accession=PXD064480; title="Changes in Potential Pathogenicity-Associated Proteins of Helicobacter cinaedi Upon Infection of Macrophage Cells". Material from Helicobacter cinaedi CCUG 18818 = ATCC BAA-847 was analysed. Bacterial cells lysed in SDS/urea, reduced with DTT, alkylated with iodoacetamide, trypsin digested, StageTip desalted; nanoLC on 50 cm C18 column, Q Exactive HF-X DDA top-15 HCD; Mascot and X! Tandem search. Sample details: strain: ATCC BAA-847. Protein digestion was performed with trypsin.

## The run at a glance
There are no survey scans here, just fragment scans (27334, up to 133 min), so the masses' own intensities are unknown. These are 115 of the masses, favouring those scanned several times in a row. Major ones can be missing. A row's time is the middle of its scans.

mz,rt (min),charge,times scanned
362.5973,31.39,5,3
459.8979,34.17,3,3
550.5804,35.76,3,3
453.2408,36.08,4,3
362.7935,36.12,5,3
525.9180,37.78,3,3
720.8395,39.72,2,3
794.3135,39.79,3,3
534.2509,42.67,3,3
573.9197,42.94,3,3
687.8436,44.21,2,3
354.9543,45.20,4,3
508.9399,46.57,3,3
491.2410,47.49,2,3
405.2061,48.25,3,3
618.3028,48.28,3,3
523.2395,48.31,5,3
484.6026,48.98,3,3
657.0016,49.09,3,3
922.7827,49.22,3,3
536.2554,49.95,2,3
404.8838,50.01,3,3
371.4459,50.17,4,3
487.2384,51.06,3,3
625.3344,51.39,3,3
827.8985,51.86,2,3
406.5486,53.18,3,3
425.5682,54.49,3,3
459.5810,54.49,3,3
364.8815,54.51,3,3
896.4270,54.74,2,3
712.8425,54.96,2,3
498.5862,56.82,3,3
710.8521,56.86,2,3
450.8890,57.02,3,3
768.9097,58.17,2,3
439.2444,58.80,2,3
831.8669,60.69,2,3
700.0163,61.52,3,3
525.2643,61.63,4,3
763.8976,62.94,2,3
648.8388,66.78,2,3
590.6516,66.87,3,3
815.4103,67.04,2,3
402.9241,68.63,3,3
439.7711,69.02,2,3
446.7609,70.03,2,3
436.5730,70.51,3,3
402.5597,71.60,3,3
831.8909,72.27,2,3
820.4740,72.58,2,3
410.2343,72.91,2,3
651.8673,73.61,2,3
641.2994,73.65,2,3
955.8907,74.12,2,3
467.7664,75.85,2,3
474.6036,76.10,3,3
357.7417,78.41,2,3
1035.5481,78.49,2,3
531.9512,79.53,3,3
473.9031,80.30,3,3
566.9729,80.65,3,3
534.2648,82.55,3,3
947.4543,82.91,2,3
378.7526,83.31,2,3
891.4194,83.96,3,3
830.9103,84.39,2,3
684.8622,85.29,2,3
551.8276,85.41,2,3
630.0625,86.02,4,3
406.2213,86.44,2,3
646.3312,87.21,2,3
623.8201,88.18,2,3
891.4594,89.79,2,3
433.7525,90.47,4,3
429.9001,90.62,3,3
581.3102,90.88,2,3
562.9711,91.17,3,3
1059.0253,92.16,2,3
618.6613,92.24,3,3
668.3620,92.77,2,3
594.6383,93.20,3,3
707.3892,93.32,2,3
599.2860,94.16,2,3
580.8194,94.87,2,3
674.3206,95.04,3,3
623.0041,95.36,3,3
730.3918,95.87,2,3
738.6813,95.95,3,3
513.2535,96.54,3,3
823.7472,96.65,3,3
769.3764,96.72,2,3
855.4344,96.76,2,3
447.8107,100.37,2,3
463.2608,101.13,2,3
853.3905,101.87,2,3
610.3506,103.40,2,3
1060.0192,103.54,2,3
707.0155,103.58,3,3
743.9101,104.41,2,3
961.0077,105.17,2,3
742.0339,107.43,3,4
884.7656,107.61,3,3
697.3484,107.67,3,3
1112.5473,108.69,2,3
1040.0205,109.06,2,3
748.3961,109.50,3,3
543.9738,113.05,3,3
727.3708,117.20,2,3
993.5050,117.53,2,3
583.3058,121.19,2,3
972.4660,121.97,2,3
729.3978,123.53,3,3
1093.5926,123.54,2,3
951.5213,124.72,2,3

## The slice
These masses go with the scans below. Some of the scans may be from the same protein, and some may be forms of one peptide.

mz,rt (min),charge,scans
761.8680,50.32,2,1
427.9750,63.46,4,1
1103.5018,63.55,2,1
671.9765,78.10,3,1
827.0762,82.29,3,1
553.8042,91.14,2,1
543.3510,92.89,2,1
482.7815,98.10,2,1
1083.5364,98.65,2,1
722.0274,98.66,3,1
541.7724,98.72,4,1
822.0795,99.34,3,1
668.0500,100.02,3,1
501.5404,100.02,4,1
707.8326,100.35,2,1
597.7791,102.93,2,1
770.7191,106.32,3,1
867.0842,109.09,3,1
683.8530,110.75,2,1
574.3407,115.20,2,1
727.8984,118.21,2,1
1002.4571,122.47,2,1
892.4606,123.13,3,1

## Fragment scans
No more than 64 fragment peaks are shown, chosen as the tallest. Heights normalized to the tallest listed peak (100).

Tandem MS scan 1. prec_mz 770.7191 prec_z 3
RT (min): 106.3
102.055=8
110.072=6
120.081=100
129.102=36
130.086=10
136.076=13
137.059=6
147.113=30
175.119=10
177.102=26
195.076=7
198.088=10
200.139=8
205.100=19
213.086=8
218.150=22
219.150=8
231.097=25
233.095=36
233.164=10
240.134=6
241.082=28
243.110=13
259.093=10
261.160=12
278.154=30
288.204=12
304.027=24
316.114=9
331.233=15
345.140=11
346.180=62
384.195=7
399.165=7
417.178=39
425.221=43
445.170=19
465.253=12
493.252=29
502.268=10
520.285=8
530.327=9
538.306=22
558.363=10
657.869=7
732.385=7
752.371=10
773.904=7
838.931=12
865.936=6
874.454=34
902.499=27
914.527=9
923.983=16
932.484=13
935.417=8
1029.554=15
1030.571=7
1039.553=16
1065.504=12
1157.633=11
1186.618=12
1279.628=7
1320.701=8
Fragment matches: y1 +K at 147.113, y2 +A at 218.150, y3 +L at 331.233, y5 +NL at 558.363, y8 +DLQ at 914.527, y9 +D at 1029.554, y11 +YK at 1320.701, y14(2+) +NQN at 838.931, y15(2+) +A at 874.454, y16(2+) +V at 923.983, b2 +EE at 259.093, b3 +G at 316.114, y1-18 at 129.102, y1-17 at 130.086, y2-18 at 200.139, y15-17(2+) at 865.936, b2-18 at 241.082, b4-18 at 445.170, a1 at 102.055, a2 at 231.097, imm(F) at 120.081, imm(Y) at 136.076
Proposed peptide: EEGFVANQNYKDDLQNLLAK at M+1 [99%]
Source protein: Uncharacterized protein (HCBAA847_1090, A0AAI8MIX3)

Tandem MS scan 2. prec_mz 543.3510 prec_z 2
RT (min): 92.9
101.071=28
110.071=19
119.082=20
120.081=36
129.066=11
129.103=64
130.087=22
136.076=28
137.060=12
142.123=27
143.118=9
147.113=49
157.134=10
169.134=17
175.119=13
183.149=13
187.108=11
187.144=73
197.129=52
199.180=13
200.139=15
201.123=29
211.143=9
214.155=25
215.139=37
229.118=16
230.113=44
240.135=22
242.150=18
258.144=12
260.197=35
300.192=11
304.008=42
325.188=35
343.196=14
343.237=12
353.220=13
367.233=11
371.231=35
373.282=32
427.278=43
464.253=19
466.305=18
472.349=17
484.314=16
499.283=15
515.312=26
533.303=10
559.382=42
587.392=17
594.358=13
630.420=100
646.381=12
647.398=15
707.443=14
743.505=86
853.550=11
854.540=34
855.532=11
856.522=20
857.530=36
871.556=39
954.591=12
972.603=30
Fragment matches: y1 +K at 147.113, y2 +L at 260.197, y3 +L at 373.282, y4 +V at 472.349, y5 +S at 559.382, y6 +A at 630.420, y7 +I at 743.505, y8 +Q at 871.556, y9 +T at 972.603, b2 +IT at 215.139, b3 +Q at 343.196, y1-18 at 129.103, y1-17 at 130.087, y8-18 at 853.550, y8-17 at 854.540, y8-18(2+) at 427.278, y9-18 at 954.591, b2-18 at 197.129, b3-18 at 325.188, a2 at 187.144, internal-SV at 187.108, internal-QI-28 at 214.155, internal-TQ at 230.113, internal-ASV-18 at 240.135, internal-QI at 242.150, internal-ASV at 258.144, internal-SVL at 300.192, internal-IASV at 371.231, imm(Q) at 101.071
Proposed peptide: ITQIASVLLK [99%]
Source protein: Uncharacterized protein (HCBAA847_1090, A0AAI8MIX3)

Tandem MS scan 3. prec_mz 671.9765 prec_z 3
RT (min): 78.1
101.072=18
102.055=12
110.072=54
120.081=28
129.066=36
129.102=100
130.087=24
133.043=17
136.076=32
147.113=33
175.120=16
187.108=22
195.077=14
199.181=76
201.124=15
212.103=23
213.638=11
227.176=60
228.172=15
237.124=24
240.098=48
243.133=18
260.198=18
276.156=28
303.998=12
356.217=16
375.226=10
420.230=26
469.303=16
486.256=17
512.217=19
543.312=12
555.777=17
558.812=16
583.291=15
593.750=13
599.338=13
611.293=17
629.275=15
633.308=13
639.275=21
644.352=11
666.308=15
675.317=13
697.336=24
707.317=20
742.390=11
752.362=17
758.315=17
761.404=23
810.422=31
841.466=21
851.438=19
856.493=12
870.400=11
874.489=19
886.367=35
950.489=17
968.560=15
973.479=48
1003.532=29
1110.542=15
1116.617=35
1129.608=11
Fragment matches: y1 +K at 147.113, y2 +I at 260.198, y3 +C[+57.0215] at 420.230, y4 +Y at 583.291, y5 +N at 697.336, y6 +L at 810.422, y7 +Y at 973.479, y8 +H at 1110.542, y8(2+) at 555.777, y1-18 at 129.102, y1-17 at 130.087, y9-17(2+) at 611.293, y10-18(2+) at 675.317, y13-18(2+) at 870.400, b2-17 at 240.098, b5-18 at 629.275, b6-18 at 758.315, b7-18 at 886.367, b8-18(2+) at 512.217, b9-18(2+) at 593.750, b11-18(2+) at 707.317, a1 at 101.072, prec-17(3+) at 666.308, imm(E) at 102.055, imm(H) at 110.072, imm(F) at 120.081, imm(C(cam)) at 133.043, imm(Y) at 136.076
Proposed peptide: QQENFEQHYLNYC[+57.0215]IK [99%]
Source protein: Cag pathogenicity island protein (HCBAA847_1437, A0AAI8QH56)
Likely interfering peptide: LLLEIKEEVKE [z=2] - b2 at 227.176, y2 at 276.156, y3 at 375.226, b4 at 469.303, y5 at 633.308, y6 at 761.404, y7 at 874.489, y8 at 1003.532, y9 at 1116.617

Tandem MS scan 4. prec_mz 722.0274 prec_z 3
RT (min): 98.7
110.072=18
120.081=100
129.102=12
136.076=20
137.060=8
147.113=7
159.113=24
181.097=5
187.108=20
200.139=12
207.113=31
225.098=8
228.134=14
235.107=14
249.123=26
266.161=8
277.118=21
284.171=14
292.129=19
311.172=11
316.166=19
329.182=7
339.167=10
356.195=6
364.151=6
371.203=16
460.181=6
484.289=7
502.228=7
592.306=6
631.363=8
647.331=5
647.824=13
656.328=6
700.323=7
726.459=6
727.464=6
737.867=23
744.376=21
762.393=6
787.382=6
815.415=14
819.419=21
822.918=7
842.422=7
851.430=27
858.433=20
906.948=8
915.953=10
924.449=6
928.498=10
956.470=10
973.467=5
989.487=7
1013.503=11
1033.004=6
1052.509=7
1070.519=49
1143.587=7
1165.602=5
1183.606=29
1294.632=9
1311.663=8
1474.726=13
Fragment matches: y1 +K at 147.113, y2 +H at 284.171, y3 +S at 371.203, y4 +L at 484.289, y5 +F at 631.363, y6 +M at 762.393, y7 +G at 819.419, y8 +H at 956.470, y9 +G at 1013.503, y10 +G at 1070.519, y11 +L at 1183.606, y11(2+) at 592.306, y12 +Q at 1311.663, y13 +Y at 1474.726, y13(2+) at 737.867, y15(2+) +GI at 822.918, y16(2+) +G at 851.430, y17(2+) +E at 915.953, y18(2+) +F at 989.487, y19(2+) +S at 1033.004, b2 +VS at 187.108, y1-18 at 129.102, y2-18 at 266.161, y10-18 at 1052.509, y11-18 at 1165.602, y12-17 at 1294.632, y12-18(2+) at 647.331, y12-17(2+) at 647.824, y16-18(2+) at 842.422, y17-18(2+) at 906.948, b3-18 at 316.166, b5-18 at 502.228, a2 at 159.113, internal-SF-28 at 207.113, internal-SH at 225.098, internal-GGI at 228.134, internal-SF at 235.107, internal-FE-28 at 249.123, internal-FE at 277.118, internal-YQ at 292.129, internal-QLGG at 356.195, internal-SFE at 364.151, imm(H) at 110.072, imm(F) at 120.081, imm(Y) at 136.076
Proposed peptide: VSFEGGIYQLGGHGMFLSHK [99%]
Source protein: Ornithine carbamoyltransferase (argF, A0AAI8MKP2)

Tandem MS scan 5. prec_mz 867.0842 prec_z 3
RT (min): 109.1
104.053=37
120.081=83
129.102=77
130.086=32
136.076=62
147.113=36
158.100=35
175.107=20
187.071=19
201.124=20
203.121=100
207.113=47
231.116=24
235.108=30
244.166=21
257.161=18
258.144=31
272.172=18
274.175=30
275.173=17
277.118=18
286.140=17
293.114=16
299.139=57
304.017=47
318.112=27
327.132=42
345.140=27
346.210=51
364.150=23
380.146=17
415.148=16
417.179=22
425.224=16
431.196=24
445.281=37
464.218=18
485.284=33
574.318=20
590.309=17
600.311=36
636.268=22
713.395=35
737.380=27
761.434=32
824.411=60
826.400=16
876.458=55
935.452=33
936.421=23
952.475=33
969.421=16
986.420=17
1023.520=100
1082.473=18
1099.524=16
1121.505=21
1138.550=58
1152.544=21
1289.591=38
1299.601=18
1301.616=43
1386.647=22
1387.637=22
Fragment matches: none made
Proposed peptide: unidentified

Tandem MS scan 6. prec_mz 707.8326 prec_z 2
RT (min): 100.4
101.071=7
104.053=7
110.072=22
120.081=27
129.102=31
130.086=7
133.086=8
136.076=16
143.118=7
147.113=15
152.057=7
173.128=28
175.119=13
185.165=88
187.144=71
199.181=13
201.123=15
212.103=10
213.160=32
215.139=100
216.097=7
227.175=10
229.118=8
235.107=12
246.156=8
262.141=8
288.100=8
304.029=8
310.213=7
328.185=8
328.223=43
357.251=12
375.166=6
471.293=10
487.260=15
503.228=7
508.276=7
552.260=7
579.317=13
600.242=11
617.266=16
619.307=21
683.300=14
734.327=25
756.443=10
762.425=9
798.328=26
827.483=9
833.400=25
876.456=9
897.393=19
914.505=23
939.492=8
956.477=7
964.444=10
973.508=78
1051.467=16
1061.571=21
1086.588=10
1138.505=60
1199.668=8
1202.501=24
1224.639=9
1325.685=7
Fragment matches: y1 +R at 175.119, y4 +VM[+15.9949]M at 552.260, y5 +M at 683.300, y6 +D at 798.328, y7 +V at 897.393, y10 +SSM at 1202.501, b2 +VI at 213.160, y5-64 at 619.307, y6-64 at 734.327, y7-64 at 833.400, y8-64 at 964.444, y9-64 at 1051.467, y10-64 at 1138.505, a2 at 185.165, imm(M) at 104.053
Proposed peptide: VISSMVDMVM[+15.9949]MR [50%]; alternatively VISSMVDMVMM[+15.9949]R [45%]
The site of the modification is ambiguous.
Source protein: Ornithine carbamoyltransferase (argF, A0AAI8MKP2)

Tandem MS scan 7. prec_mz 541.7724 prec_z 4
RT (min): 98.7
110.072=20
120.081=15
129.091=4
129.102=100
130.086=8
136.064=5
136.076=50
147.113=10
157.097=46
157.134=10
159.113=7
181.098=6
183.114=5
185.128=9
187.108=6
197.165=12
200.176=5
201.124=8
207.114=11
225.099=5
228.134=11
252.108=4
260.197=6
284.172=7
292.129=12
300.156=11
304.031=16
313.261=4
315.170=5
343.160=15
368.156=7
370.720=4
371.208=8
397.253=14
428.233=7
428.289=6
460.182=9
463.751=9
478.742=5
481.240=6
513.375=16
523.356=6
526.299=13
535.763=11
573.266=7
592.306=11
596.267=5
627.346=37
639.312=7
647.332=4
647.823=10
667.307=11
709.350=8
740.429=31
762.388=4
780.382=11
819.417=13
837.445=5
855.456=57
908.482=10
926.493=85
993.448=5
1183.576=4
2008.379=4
Same neutral mass as scan 4, in a different charge state and at about the same time. Recurring here: that scan's b2, y1, y2, y3, y7 and y11(2+).
Fragment matches: y1 +K at 147.113, y2 +H at 284.172, y3 +S at 371.208, y7 at 819.417, y8(2+) +H at 478.742, y10(2+) +GG at 535.763, y11(2+) +L at 592.306, b2 +VS at 187.108, y1-18 at 129.102, y1-17 at 130.086, y12-18(2+) at 647.332, y12-17(2+) at 647.823, a2 at 159.113, internal-GGI at 228.134, internal-GGH at 252.108, imm(H) at 110.072, imm(F) at 120.081, imm(Y) at 136.076
Proposed peptide: VSFEGGIYQLGGHGMFLSHK [90%]
Source protein: Ornithine carbamoyltransferase (argF, A0AAI8MKP2)

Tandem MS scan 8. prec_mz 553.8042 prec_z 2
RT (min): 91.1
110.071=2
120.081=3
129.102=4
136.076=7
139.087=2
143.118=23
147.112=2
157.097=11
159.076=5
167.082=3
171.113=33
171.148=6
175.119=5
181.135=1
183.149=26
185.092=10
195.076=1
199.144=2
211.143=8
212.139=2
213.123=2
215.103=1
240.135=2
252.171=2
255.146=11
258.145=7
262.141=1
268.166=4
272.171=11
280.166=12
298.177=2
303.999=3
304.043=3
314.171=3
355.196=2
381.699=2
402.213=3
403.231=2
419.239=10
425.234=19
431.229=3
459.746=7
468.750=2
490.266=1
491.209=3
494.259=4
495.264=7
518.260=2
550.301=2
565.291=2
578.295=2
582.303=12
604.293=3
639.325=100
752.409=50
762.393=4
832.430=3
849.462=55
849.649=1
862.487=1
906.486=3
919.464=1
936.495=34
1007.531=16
Fragment matches: y1 +R at 175.119, y2 +P at 272.171, y3 +F at 419.239, y4 +Y at 582.303, y5 +G at 639.325, y6 +L at 752.409, y7 +P at 849.462, y7(2+) at 425.234, y8 +S at 936.495, y8(2+) at 468.750, y9 +A at 1007.531, b2 +VA at 171.113, b3 +S at 258.145, b4 +P at 355.196, y2-17 at 255.146, y3-17 at 402.213, y7-17 at 832.430, y8-17 at 919.464, y8-18(2+) at 459.746, y9-18(2+) at 495.264, b3-18 at 240.135, a2 at 143.118, internal-SP-28 at 157.097, internal-AS at 159.076, internal-SP-18 at 167.082, internal-PL-28 at 183.149, internal-SP at 185.092, internal-PL at 211.143, internal-PLG at 268.166, internal-SPL-18 at 280.166, internal-SPL at 298.177, internal-PLGY at 431.229, internal-PLGYF at 578.295, imm(F) at 120.081, imm(Y) at 136.076
Proposed peptide: VASPLGYFPR [99%]
Source protein: Ornithine carbamoyltransferase (argF, A0AAI8MKP2)

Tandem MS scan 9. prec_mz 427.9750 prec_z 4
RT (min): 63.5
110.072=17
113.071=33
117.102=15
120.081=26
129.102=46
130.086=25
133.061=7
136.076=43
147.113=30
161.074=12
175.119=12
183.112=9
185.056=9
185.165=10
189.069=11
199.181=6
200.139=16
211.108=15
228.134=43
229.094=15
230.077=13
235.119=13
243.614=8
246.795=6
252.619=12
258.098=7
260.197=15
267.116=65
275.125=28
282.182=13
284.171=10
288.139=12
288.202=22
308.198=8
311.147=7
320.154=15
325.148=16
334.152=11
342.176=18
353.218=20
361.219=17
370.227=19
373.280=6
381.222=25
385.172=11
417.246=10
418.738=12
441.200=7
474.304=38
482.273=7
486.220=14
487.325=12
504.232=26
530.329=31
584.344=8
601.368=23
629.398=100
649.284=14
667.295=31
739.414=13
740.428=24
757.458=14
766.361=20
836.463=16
Fragment matches: none made
Proposed peptide: no reliable match

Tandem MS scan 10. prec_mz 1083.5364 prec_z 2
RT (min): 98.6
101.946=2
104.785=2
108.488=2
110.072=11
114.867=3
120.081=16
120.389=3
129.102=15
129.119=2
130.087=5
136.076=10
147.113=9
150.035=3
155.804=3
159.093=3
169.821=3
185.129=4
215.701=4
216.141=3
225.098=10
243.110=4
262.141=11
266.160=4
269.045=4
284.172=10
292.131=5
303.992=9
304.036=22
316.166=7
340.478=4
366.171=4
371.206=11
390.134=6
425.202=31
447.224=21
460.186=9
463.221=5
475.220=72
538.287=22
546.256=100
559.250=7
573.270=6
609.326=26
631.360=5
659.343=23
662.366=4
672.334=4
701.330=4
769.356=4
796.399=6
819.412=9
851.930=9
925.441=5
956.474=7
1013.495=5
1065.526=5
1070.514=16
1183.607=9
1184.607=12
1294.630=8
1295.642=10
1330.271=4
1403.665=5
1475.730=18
Fragment matches: y1 +K at 147.113, y2 +H at 284.172, y3 +S at 371.206, y5 +FL at 631.360, y7 +GM at 819.412, y8 +H at 956.474, y9 +G at 1013.495, y10 +G at 1070.514, y11 +L at 1183.607, y13 +YQ[+0.9840] at 1475.730, y16(2+) +GGI at 851.930, b4 at 463.221, b14 at 1403.665, y1-18 at 129.102, y1-17 at 130.087, y2-18 at 266.160, y12-18 at 1294.630, y12-17 at 1295.642, b3-18 at 316.166, b6-18 at 559.250, b7-18 at 672.334, imm(H) at 110.072, imm(F) at 120.081, imm(Y) at 136.076, y11+i at 1184.607
Proposed peptide: VSFEGGIYQ[+0.9840]LGGHGMFLSHK at M+1 [65%]; alternatively VSFEGGIYQLGGHGMFLSHK at M+2 [25%]
The 1 Da shift has two readings: isotope or deamidation.
Source protein: Ornithine carbamoyltransferase (argF, A0AAI8MKP2)

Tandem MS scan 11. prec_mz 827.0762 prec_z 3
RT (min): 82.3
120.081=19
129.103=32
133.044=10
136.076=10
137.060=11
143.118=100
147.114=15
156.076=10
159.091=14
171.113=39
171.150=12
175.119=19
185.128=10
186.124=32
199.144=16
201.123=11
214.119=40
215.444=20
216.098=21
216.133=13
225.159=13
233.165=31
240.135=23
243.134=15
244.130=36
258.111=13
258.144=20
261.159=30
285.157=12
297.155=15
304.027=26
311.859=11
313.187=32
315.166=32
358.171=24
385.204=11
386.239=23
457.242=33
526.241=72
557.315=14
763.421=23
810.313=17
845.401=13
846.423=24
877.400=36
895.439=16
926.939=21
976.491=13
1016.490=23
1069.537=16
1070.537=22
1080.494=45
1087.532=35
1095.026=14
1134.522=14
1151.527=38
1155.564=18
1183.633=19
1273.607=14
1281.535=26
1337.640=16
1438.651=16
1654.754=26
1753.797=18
Fragment matches: y1 +K at 147.114, y7 at 846.423, y9 +SM[+15.9949] at 1080.494, y10 +A at 1151.527, y11 +W at 1337.640, y12 +T at 1438.651, y14 +TD at 1654.754, y15 +V at 1753.797, y15(2+) at 877.400, y16(2+) +V at 926.939, y17(2+) +V at 976.491, b2 +AV at 171.113, b3 +S at 258.144, b4 +G at 315.166, y1-18 at 129.103, y3-17 at 386.239, y10-64 at 1087.532, y10-17 at 1134.522, y11-64 at 1273.607, y15-64(2+) at 845.401, b3-18 at 240.135, b4-18 at 297.155, a2 at 143.118, internal-VSG at 244.130, internal-VNV at 313.187, internal-SGVN at 358.171, imm(W) at 159.091
Proposed peptide: AVSGVNVVVTDTWASM[+15.9949]GQEEQKK [99%]
Source protein: Ornithine carbamoyltransferase (argF, A0AAI8MKP2)

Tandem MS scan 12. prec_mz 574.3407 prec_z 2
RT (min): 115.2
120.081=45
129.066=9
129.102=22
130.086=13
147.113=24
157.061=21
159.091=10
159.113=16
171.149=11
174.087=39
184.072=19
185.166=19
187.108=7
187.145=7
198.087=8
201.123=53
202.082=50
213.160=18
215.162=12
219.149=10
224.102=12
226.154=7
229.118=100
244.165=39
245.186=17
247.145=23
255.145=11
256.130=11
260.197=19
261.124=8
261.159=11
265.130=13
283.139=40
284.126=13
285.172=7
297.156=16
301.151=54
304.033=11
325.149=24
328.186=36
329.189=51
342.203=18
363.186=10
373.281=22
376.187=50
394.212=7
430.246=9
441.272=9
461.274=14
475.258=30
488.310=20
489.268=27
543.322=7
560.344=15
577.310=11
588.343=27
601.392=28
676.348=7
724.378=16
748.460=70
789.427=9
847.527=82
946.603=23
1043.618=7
Fragment matches: y1 +K at 147.113, y2 +I at 260.197, y3 +L at 373.281, y4 +D at 488.310, y5 +L at 601.392, y6 +F at 748.460, y7 +V at 847.527, y8 +V at 946.603, b2 +NS at 202.082, b3 +V at 301.151, y1-18 at 129.102, y1-17 at 130.086, b2-18 at 184.072, b3-18 at 283.139, b3-17 at 284.126, a2 at 174.087, internal-LDL at 342.203, internal-FLD at 376.187, internal-VFLD at 475.258, internal-FLDL at 489.268, imm(F) at 120.081
Proposed peptide: NSVVFLDLIK [99%]
Source protein: Uncharacterized protein (HCBAA847_1090, A0AAI8MIX3)

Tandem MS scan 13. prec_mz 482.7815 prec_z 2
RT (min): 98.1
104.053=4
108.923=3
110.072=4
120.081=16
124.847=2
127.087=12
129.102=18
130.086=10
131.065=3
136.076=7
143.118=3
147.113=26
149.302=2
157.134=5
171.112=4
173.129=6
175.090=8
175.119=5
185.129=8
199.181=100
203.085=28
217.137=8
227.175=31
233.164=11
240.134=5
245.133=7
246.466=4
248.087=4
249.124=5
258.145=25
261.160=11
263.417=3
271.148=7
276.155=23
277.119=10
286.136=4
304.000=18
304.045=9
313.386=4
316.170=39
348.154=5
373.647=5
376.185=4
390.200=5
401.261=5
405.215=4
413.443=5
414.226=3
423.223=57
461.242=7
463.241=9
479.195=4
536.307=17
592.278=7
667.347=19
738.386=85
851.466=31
Fragment matches: y1 +K at 147.113, y2 +E at 276.155, y3 +F at 423.223, y4 +I at 536.307, y5 +M at 667.347, y6 +A at 738.386, y7 +L at 851.466, b2 +IL at 227.175, y1-18 at 129.102, y1-17 at 130.086, y2-18 at 258.145, y3-18 at 405.215, a2 at 199.181, internal-LA-28 at 157.134, internal-AM-28 at 175.090, internal-LA at 185.129, internal-AM at 203.085, internal-MI-28 at 217.137, internal-IF-28 at 233.164, internal-MI at 245.133, internal-FE-28 at 249.124, internal-IF at 261.160, internal-FE at 277.119, internal-LAM at 316.170, internal-IFE at 390.200, imm(M) at 104.053, imm(F) at 120.081
Proposed peptide: ILAMIFEK [99%]
Source protein: Ornithine carbamoyltransferase (argF, A0AAI8MKP2)

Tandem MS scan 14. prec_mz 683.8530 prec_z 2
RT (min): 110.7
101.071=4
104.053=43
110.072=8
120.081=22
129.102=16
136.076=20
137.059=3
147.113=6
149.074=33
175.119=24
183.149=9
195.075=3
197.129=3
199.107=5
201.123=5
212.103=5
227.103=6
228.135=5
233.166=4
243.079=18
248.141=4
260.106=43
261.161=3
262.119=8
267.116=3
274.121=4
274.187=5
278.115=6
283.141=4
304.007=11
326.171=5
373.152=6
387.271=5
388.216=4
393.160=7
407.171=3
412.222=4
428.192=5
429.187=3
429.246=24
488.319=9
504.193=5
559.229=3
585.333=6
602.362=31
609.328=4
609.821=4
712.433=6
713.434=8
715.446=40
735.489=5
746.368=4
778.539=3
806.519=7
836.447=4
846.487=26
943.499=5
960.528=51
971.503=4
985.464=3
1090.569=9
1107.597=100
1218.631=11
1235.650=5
Fragment matches: y1 +R at 175.119, y2 +V at 274.187, y3 +L at 387.271, y4 +T at 488.319, y5 +N at 602.362, y6 +I at 715.446, y7 +M at 846.487, y8 +N at 960.528, y9 +F at 1107.597, y10 +Q at 1235.650, b2 +MQ at 260.106, b3 +F at 407.171, y5-17 at 585.333, y8-17 at 943.499, y9-17 at 1090.569, y10-17 at 1218.631, y10-18(2+) at 609.328, y10-17(2+) at 609.821, b2-17 at 243.079, b4-17 at 504.193, internal-IN at 228.135, internal-FN at 262.119, internal-FNM at 393.160, imm(Q) at 101.071, imm(M) at 104.053, imm(F) at 120.081
Proposed peptide: MQFNMINTLVR [99%]
Source protein: Uncharacterized protein (HCBAA847_1090, A0AAI8MIX3)

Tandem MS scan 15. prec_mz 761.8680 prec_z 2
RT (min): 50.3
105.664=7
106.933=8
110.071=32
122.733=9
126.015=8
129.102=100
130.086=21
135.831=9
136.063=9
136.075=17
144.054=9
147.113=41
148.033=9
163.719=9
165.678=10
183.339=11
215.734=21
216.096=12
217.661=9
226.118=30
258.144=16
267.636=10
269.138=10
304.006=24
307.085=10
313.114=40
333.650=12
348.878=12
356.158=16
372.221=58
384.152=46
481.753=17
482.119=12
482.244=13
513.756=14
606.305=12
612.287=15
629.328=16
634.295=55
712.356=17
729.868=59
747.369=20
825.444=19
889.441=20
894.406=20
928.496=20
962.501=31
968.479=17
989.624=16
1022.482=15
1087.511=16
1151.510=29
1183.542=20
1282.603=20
Fragment matches: y1 +K at 147.113, y3 +PQ at 372.221, y5 +QE at 629.328, y7 +IM[+15.9949] at 889.441, y8(2+) +H at 513.756, b4 at 313.114, b5 +A at 384.152, b7 +IH at 634.295, b8 +I at 747.369, b9 +M[+15.9949] at 894.406, b10 +Q at 1022.482, b11 +E at 1151.510, y1-18 at 129.102, y1-17 at 130.086, y2-17 at 258.144, y5-17 at 612.287, y7-64 at 825.444, y8-64 at 962.501, y8-64(2+) at 481.753, b11-64 at 1087.511, a5 at 356.158, prec-64(2+) at 729.868, internal-PQ at 226.118, imm(H) at 110.071
Proposed peptide: [-17.0265]-QSGGAIHIM[+15.9949]QEPQK [99%]
Source protein: Ornithine carbamoyltransferase (argF, A0AAI8MKP2)

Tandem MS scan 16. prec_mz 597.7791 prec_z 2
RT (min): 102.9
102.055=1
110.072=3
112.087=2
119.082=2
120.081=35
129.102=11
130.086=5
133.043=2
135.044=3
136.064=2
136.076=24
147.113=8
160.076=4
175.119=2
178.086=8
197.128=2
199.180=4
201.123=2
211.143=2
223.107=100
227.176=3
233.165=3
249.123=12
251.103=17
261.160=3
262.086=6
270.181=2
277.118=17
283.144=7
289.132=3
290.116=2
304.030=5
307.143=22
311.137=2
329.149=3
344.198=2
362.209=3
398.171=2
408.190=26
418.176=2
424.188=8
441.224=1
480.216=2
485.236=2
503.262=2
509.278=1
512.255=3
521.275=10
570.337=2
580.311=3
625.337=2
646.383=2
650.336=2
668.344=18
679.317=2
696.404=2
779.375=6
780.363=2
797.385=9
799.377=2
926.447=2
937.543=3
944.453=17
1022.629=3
Fragment matches: y1 +K at 147.113, y2 +C[+57.0215] at 307.143, y3 +T at 408.190, y4 +L at 521.275, y5 +F at 668.344, y6 +E at 797.385, y7 +F at 944.453, b2 +SY at 251.103, b3 +F at 398.171, y1-18 at 129.102, y1-17 at 130.086, y2-18 at 289.132, y2-17 at 290.116, y4-18 at 503.262, y5-18 at 650.336, y6-18 at 779.375, y6-17 at 780.363, y7-18 at 926.447, a2 at 223.107, internal-FL-28 at 233.165, internal-FE-28 at 249.123, internal-FL at 261.160, internal-TC[+57.0215] at 262.086, internal-FE at 277.118, internal-YF-28 at 283.144, internal-YF at 311.137, internal-FLT-18 at 344.198, internal-FLT at 362.209, internal-FEF at 424.188, imm(E) at 102.055, imm(F) at 120.081, imm(C(cam)) at 133.043, imm(Y) at 136.076
Proposed peptide: SYFEFLTC[+57.0215]K [99%]
Source protein: Uncharacterized protein (HCBAA847_1090, A0AAI8MIX3)

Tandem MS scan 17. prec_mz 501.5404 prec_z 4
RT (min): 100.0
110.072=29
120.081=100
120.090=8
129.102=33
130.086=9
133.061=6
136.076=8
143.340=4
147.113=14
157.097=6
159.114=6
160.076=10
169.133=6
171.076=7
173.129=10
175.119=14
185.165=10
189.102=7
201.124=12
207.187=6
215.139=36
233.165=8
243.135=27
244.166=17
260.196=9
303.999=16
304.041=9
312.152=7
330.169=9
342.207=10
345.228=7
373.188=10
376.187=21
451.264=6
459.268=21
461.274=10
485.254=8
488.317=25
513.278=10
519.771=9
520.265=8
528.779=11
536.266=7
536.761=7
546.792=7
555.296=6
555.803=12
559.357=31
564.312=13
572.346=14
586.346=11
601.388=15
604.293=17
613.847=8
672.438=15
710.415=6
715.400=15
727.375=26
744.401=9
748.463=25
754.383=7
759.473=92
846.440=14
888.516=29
Fragment matches: y1 +K at 147.113, y2 +I at 260.196, y4 +DL at 488.317, y5 +L at 601.388, y6 +F at 748.463, b4 at 513.278, b6 +VD at 727.375, b8(2+) +KN at 485.254, b9(2+) +S at 528.779, y1-18 at 129.102, y1-17 at 130.086, b9-18(2+) at 519.771, b9-17(2+) at 520.265, internal-FLD at 376.187, imm(F) at 120.081
Proposed peptide: IRENVDKNSVVFLDLIK at M+1 [99%]
Source protein: Uncharacterized protein (HCBAA847_1090, A0AAI8MIX3)

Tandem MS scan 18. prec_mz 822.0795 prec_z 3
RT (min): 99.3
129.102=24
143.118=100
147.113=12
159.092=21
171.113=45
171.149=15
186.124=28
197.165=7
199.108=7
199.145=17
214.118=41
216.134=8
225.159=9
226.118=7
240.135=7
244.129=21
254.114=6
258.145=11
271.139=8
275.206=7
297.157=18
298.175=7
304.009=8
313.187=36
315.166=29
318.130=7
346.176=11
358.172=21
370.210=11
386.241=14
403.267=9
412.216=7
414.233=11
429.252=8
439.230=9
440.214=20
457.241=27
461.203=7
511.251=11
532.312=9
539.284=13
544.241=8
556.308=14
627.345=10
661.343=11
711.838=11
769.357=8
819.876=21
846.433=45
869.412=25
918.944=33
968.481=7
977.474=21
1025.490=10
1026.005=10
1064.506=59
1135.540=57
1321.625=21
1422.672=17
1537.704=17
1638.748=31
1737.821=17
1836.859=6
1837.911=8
Fragment matches: y1 +K at 147.113, y2 +K at 275.206, y3 +Q at 403.267, y4 +E at 532.312, y7 +GQE at 846.433, y8 +M at 977.474, y9 +S at 1064.506, y10 +A at 1135.540, y11 +W at 1321.625, y12 +T at 1422.672, y12(2+) at 711.838, y13 +D at 1537.704, y13(2+) at 769.357, y14 +T at 1638.748, y14(2+) at 819.876, y15 +V at 1737.821, y15(2+) at 869.412, y16(2+) +V at 918.944, y17(2+) +V at 968.481, y18(2+) +N at 1025.490, b2 +AV at 171.113, b3 +S at 258.145, b4 +G at 315.166, b5 +V at 414.233, b7 +NV at 627.345, y1-18 at 129.102, y3-17 at 386.241, b3-18 at 240.135, b4-18 at 297.157, b6-17 at 511.251, a2 at 143.118, internal-VV-28 at 171.149, internal-VN-28 at 186.124, internal-VV at 199.145, internal-VN at 214.118, internal-VSG-18 at 226.118, internal-VSG at 244.129, internal-GVN at 271.139, internal-VNV at 313.187, internal-TDT at 318.130, internal-SGVN at 358.172, internal-GVNV at 370.210, imm(W) at 159.092
Proposed peptide: AVSGVNVVVTDTWASMGQEEQKK at M+1 [99%]
Source protein: Ornithine carbamoyltransferase (argF, A0AAI8MKP2)

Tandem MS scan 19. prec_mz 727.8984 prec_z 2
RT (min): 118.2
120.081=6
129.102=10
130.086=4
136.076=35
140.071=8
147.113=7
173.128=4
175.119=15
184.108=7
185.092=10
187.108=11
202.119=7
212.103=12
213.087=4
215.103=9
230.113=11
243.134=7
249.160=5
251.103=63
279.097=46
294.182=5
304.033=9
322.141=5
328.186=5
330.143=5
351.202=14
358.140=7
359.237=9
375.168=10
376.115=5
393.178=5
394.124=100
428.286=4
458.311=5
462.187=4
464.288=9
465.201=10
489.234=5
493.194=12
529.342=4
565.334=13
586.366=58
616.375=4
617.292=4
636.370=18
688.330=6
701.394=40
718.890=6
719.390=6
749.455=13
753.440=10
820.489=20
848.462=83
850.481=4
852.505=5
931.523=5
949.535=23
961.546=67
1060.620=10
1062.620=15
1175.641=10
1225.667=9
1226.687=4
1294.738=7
Fragment matches: y1 +K at 147.113, y2 +F at 294.182, y3 +G at 351.202, y4 +L at 464.288, y5 +T at 565.334, y6 +A at 636.370, y7 +I at 749.455, y8 +A at 820.489, y9 +E at 949.535, y10 +L at 1062.620, y11 +Y at 1225.667, b2 +QT at 230.113, b3 +Y at 393.178, y1-18 at 129.102, y1-17 at 130.086, y9-18 at 931.523, b2-18 at 212.103, b2-17 at 213.087, b3-18 at 375.168, b4-17 at 489.234, b5-18 at 617.292, b6-18 at 688.330, a2 at 202.119, prec-18(2+) at 718.890, prec-17(2+) at 719.390, imm(F) at 120.081, imm(Y) at 136.076
Proposed peptide: QTYLEAIATLGFK [99%]
Source protein: Cag pathogenicity island protein (HCBAA847_1437, A0AAI8QH56)

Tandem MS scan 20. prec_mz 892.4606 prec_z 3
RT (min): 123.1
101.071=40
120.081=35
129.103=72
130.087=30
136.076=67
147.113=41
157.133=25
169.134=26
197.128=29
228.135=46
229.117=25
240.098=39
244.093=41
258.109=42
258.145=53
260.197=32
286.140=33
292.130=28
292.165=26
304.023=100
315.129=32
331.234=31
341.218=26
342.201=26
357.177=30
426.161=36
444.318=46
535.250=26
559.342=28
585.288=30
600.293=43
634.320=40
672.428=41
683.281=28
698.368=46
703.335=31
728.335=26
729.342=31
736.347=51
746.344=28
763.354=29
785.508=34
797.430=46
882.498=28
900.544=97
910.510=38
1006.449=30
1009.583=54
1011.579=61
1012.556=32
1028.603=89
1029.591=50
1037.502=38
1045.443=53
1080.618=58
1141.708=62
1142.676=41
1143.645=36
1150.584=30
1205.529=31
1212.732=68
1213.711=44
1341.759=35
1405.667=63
Fragment matches: none made
Proposed peptide: unknown

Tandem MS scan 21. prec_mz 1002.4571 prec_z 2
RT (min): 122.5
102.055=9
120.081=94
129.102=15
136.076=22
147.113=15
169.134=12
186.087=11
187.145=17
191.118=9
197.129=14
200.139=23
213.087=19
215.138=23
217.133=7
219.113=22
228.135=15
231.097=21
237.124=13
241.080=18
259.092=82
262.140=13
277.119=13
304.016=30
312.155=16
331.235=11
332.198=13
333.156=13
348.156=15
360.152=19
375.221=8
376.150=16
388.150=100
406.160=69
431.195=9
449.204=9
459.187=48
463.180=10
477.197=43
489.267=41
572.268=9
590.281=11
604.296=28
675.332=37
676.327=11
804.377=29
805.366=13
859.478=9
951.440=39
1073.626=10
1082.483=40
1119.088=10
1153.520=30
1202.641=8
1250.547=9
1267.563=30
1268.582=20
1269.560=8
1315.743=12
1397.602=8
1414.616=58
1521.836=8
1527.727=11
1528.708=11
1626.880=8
Fragment matches: y1 +K at 147.113, y2 +D at 262.140, y3 +L at 375.221, y4 +N at 489.267, y5 +D at 604.296, y6 +A at 675.332, y7 +E at 804.377, y8 +F at 951.440, y9 +M at 1082.483, y10 +A at 1153.520, y11 +N at 1267.563, y12 +F at 1414.616, y13 +I at 1527.727, b2 +EE at 259.092, b3 +F at 406.160, b4 +A at 477.197, b5 +I at 590.281, y1-18 at 129.102, y11-17 at 1250.547, y12-17 at 1397.602, b2-18 at 241.080, b3-18 at 388.150, b4-18 at 459.187, b5-18 at 572.268, a1 at 102.055, a2 at 231.097, a4 at 449.204, internal-NA at 186.087, internal-FA-28 at 191.118, internal-NL-28 at 200.139, internal-FA at 219.113, internal-NL at 228.135, internal-EF at 277.119, internal-FAI at 332.198, internal-FNA at 333.156, internal-EFA at 348.156, internal-FEAD at 463.180, imm(F) at 120.081
Proposed peptide: EEFAIFNAMFEADNLDK [99%]
Source protein: Uncharacterized protein (HCBAA847_1090, A0AAI8MIX3)

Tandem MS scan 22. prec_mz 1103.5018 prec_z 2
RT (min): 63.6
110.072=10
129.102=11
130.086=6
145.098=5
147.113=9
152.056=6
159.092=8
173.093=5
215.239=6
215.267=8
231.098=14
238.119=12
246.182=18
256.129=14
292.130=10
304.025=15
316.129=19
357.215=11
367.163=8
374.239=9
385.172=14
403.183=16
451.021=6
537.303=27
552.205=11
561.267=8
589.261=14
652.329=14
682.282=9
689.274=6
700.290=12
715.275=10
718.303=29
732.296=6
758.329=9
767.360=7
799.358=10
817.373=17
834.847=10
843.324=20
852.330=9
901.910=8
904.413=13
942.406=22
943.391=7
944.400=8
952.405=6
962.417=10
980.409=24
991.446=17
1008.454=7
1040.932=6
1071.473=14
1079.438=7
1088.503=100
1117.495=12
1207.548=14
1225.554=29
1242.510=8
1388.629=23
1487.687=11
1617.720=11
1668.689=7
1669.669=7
Fragment matches: none made
Proposed peptide: none found

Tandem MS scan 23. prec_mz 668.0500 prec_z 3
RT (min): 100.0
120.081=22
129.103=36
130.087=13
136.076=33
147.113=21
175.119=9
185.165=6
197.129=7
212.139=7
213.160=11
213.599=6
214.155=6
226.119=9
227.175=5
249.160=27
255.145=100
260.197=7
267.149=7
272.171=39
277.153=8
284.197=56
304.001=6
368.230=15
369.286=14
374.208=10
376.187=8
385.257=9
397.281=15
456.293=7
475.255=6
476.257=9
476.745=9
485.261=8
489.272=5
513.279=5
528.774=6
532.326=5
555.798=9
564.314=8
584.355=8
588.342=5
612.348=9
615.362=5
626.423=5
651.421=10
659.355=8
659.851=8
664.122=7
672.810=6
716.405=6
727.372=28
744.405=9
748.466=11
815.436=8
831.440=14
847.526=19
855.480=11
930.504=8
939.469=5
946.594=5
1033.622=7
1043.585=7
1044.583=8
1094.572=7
Against scan 12, this peptide measures about 854.46 Da heavier. Recurring here: scan 12's y1, y2, y6, y7 and y8.
Fragment matches: y1 +K at 147.113, y2 +I at 260.197, y6 at 748.466, y7 +V at 847.526, y8 +V at 946.594, y9 +S at 1033.622, b4 at 513.279, b5 +V at 612.348, b6 +D at 727.372, b7 +K at 855.480, b8(2+) +N at 485.261, b9(2+) +S at 528.774, b14(2+) at 815.436, y1-18 at 129.103, y1-17 at 130.087, b8-18(2+) at 476.257, b8-17(2+) at 476.745, a5 at 584.355, internal-FLD at 376.187, internal-VFLD at 475.255, internal-FLDL at 489.272, imm(F) at 120.081
Proposed peptide: IRENVDKNSVVFLDLIK [99%]
Source protein: Uncharacterized protein (HCBAA847_1090, A0AAI8MIX3)

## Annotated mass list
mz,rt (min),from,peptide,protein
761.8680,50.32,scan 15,[-17.0265]-QSGGAIHIM[+15.9949]QEPQK,argF
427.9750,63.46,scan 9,no label,-
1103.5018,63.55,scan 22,no label,-
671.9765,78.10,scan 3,QQENFEQHYLNYC[+57.0215]IK,Cag pathogenicity island protein (A0AAI8QH56)
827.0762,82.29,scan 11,AVSGVNVVVTDTWASM[+15.9949]GQEEQKK,argF
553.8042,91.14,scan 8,VASPLGYFPR,argF
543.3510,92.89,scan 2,ITQIASVLLK,Uncharacterized protein (A0AAI8MIX3)
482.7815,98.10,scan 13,ILAMIFEK,argF
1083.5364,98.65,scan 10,VSFEGGIYQ[+0.9840]LGGHGMFLSHK at M+1 (uncertain),argF
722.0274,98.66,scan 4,VSFEGGIYQLGGHGMFLSHK,argF
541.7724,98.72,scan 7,VSFEGGIYQLGGHGMFLSHK,argF
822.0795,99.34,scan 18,AVSGVNVVVTDTWASMGQEEQKK at M+1,argF
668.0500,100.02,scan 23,IRENVDKNSVVFLDLIK,Uncharacterized protein (A0AAI8MIX3)
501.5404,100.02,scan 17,IRENVDKNSVVFLDLIK at M+1,Uncharacterized protein (A0AAI8MIX3)
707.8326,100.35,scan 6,VISSMVDMVM[+15.9949]MR (site uncertain),argF
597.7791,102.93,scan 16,SYFEFLTC[+57.0215]K,Uncharacterized protein (A0AAI8MIX3)
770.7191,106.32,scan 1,EEGFVANQNYKDDLQNLLAK at M+1,Uncharacterized protein (A0AAI8MIX3)
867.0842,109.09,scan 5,no label,-
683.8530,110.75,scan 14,MQFNMINTLVR,Uncharacterized protein (A0AAI8MIX3)
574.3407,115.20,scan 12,NSVVFLDLIK,Uncharacterized protein (A0AAI8MIX3)
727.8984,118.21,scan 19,QTYLEAIATLGFK,Cag pathogenicity island protein (A0AAI8QH56)
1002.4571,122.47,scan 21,EEFAIFNAMFEADNLDK,Uncharacterized protein (A0AAI8MIX3)
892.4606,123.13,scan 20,no label,-

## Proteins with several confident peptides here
- Scans 1, 2, 12, 14, 16, 17, 21 and 23: 7 peptides of Uncharacterized protein (HCBAA847_1090, A0AAI8MIX3). These scans cover residues 1-11, 18-54, 82-91, 104-120 and 181-189 of its 230 residues.
- Scans 3 and 19: 2 peptides of Cag pathogenicity island protein (HCBAA847_1437, A0AAI8QH56). These scans cover residues 109-136 of its 251 residues.
- Scans 4, 6, 7, 8, 10, 11, 13, 15 and 18: 6 peptides of Ornithine carbamoyltransferase (argF, A0AAI8MKP2). These scans cover residues 42-49, 56-75, 91-102, 187-196 and 209-245 of its 328 residues.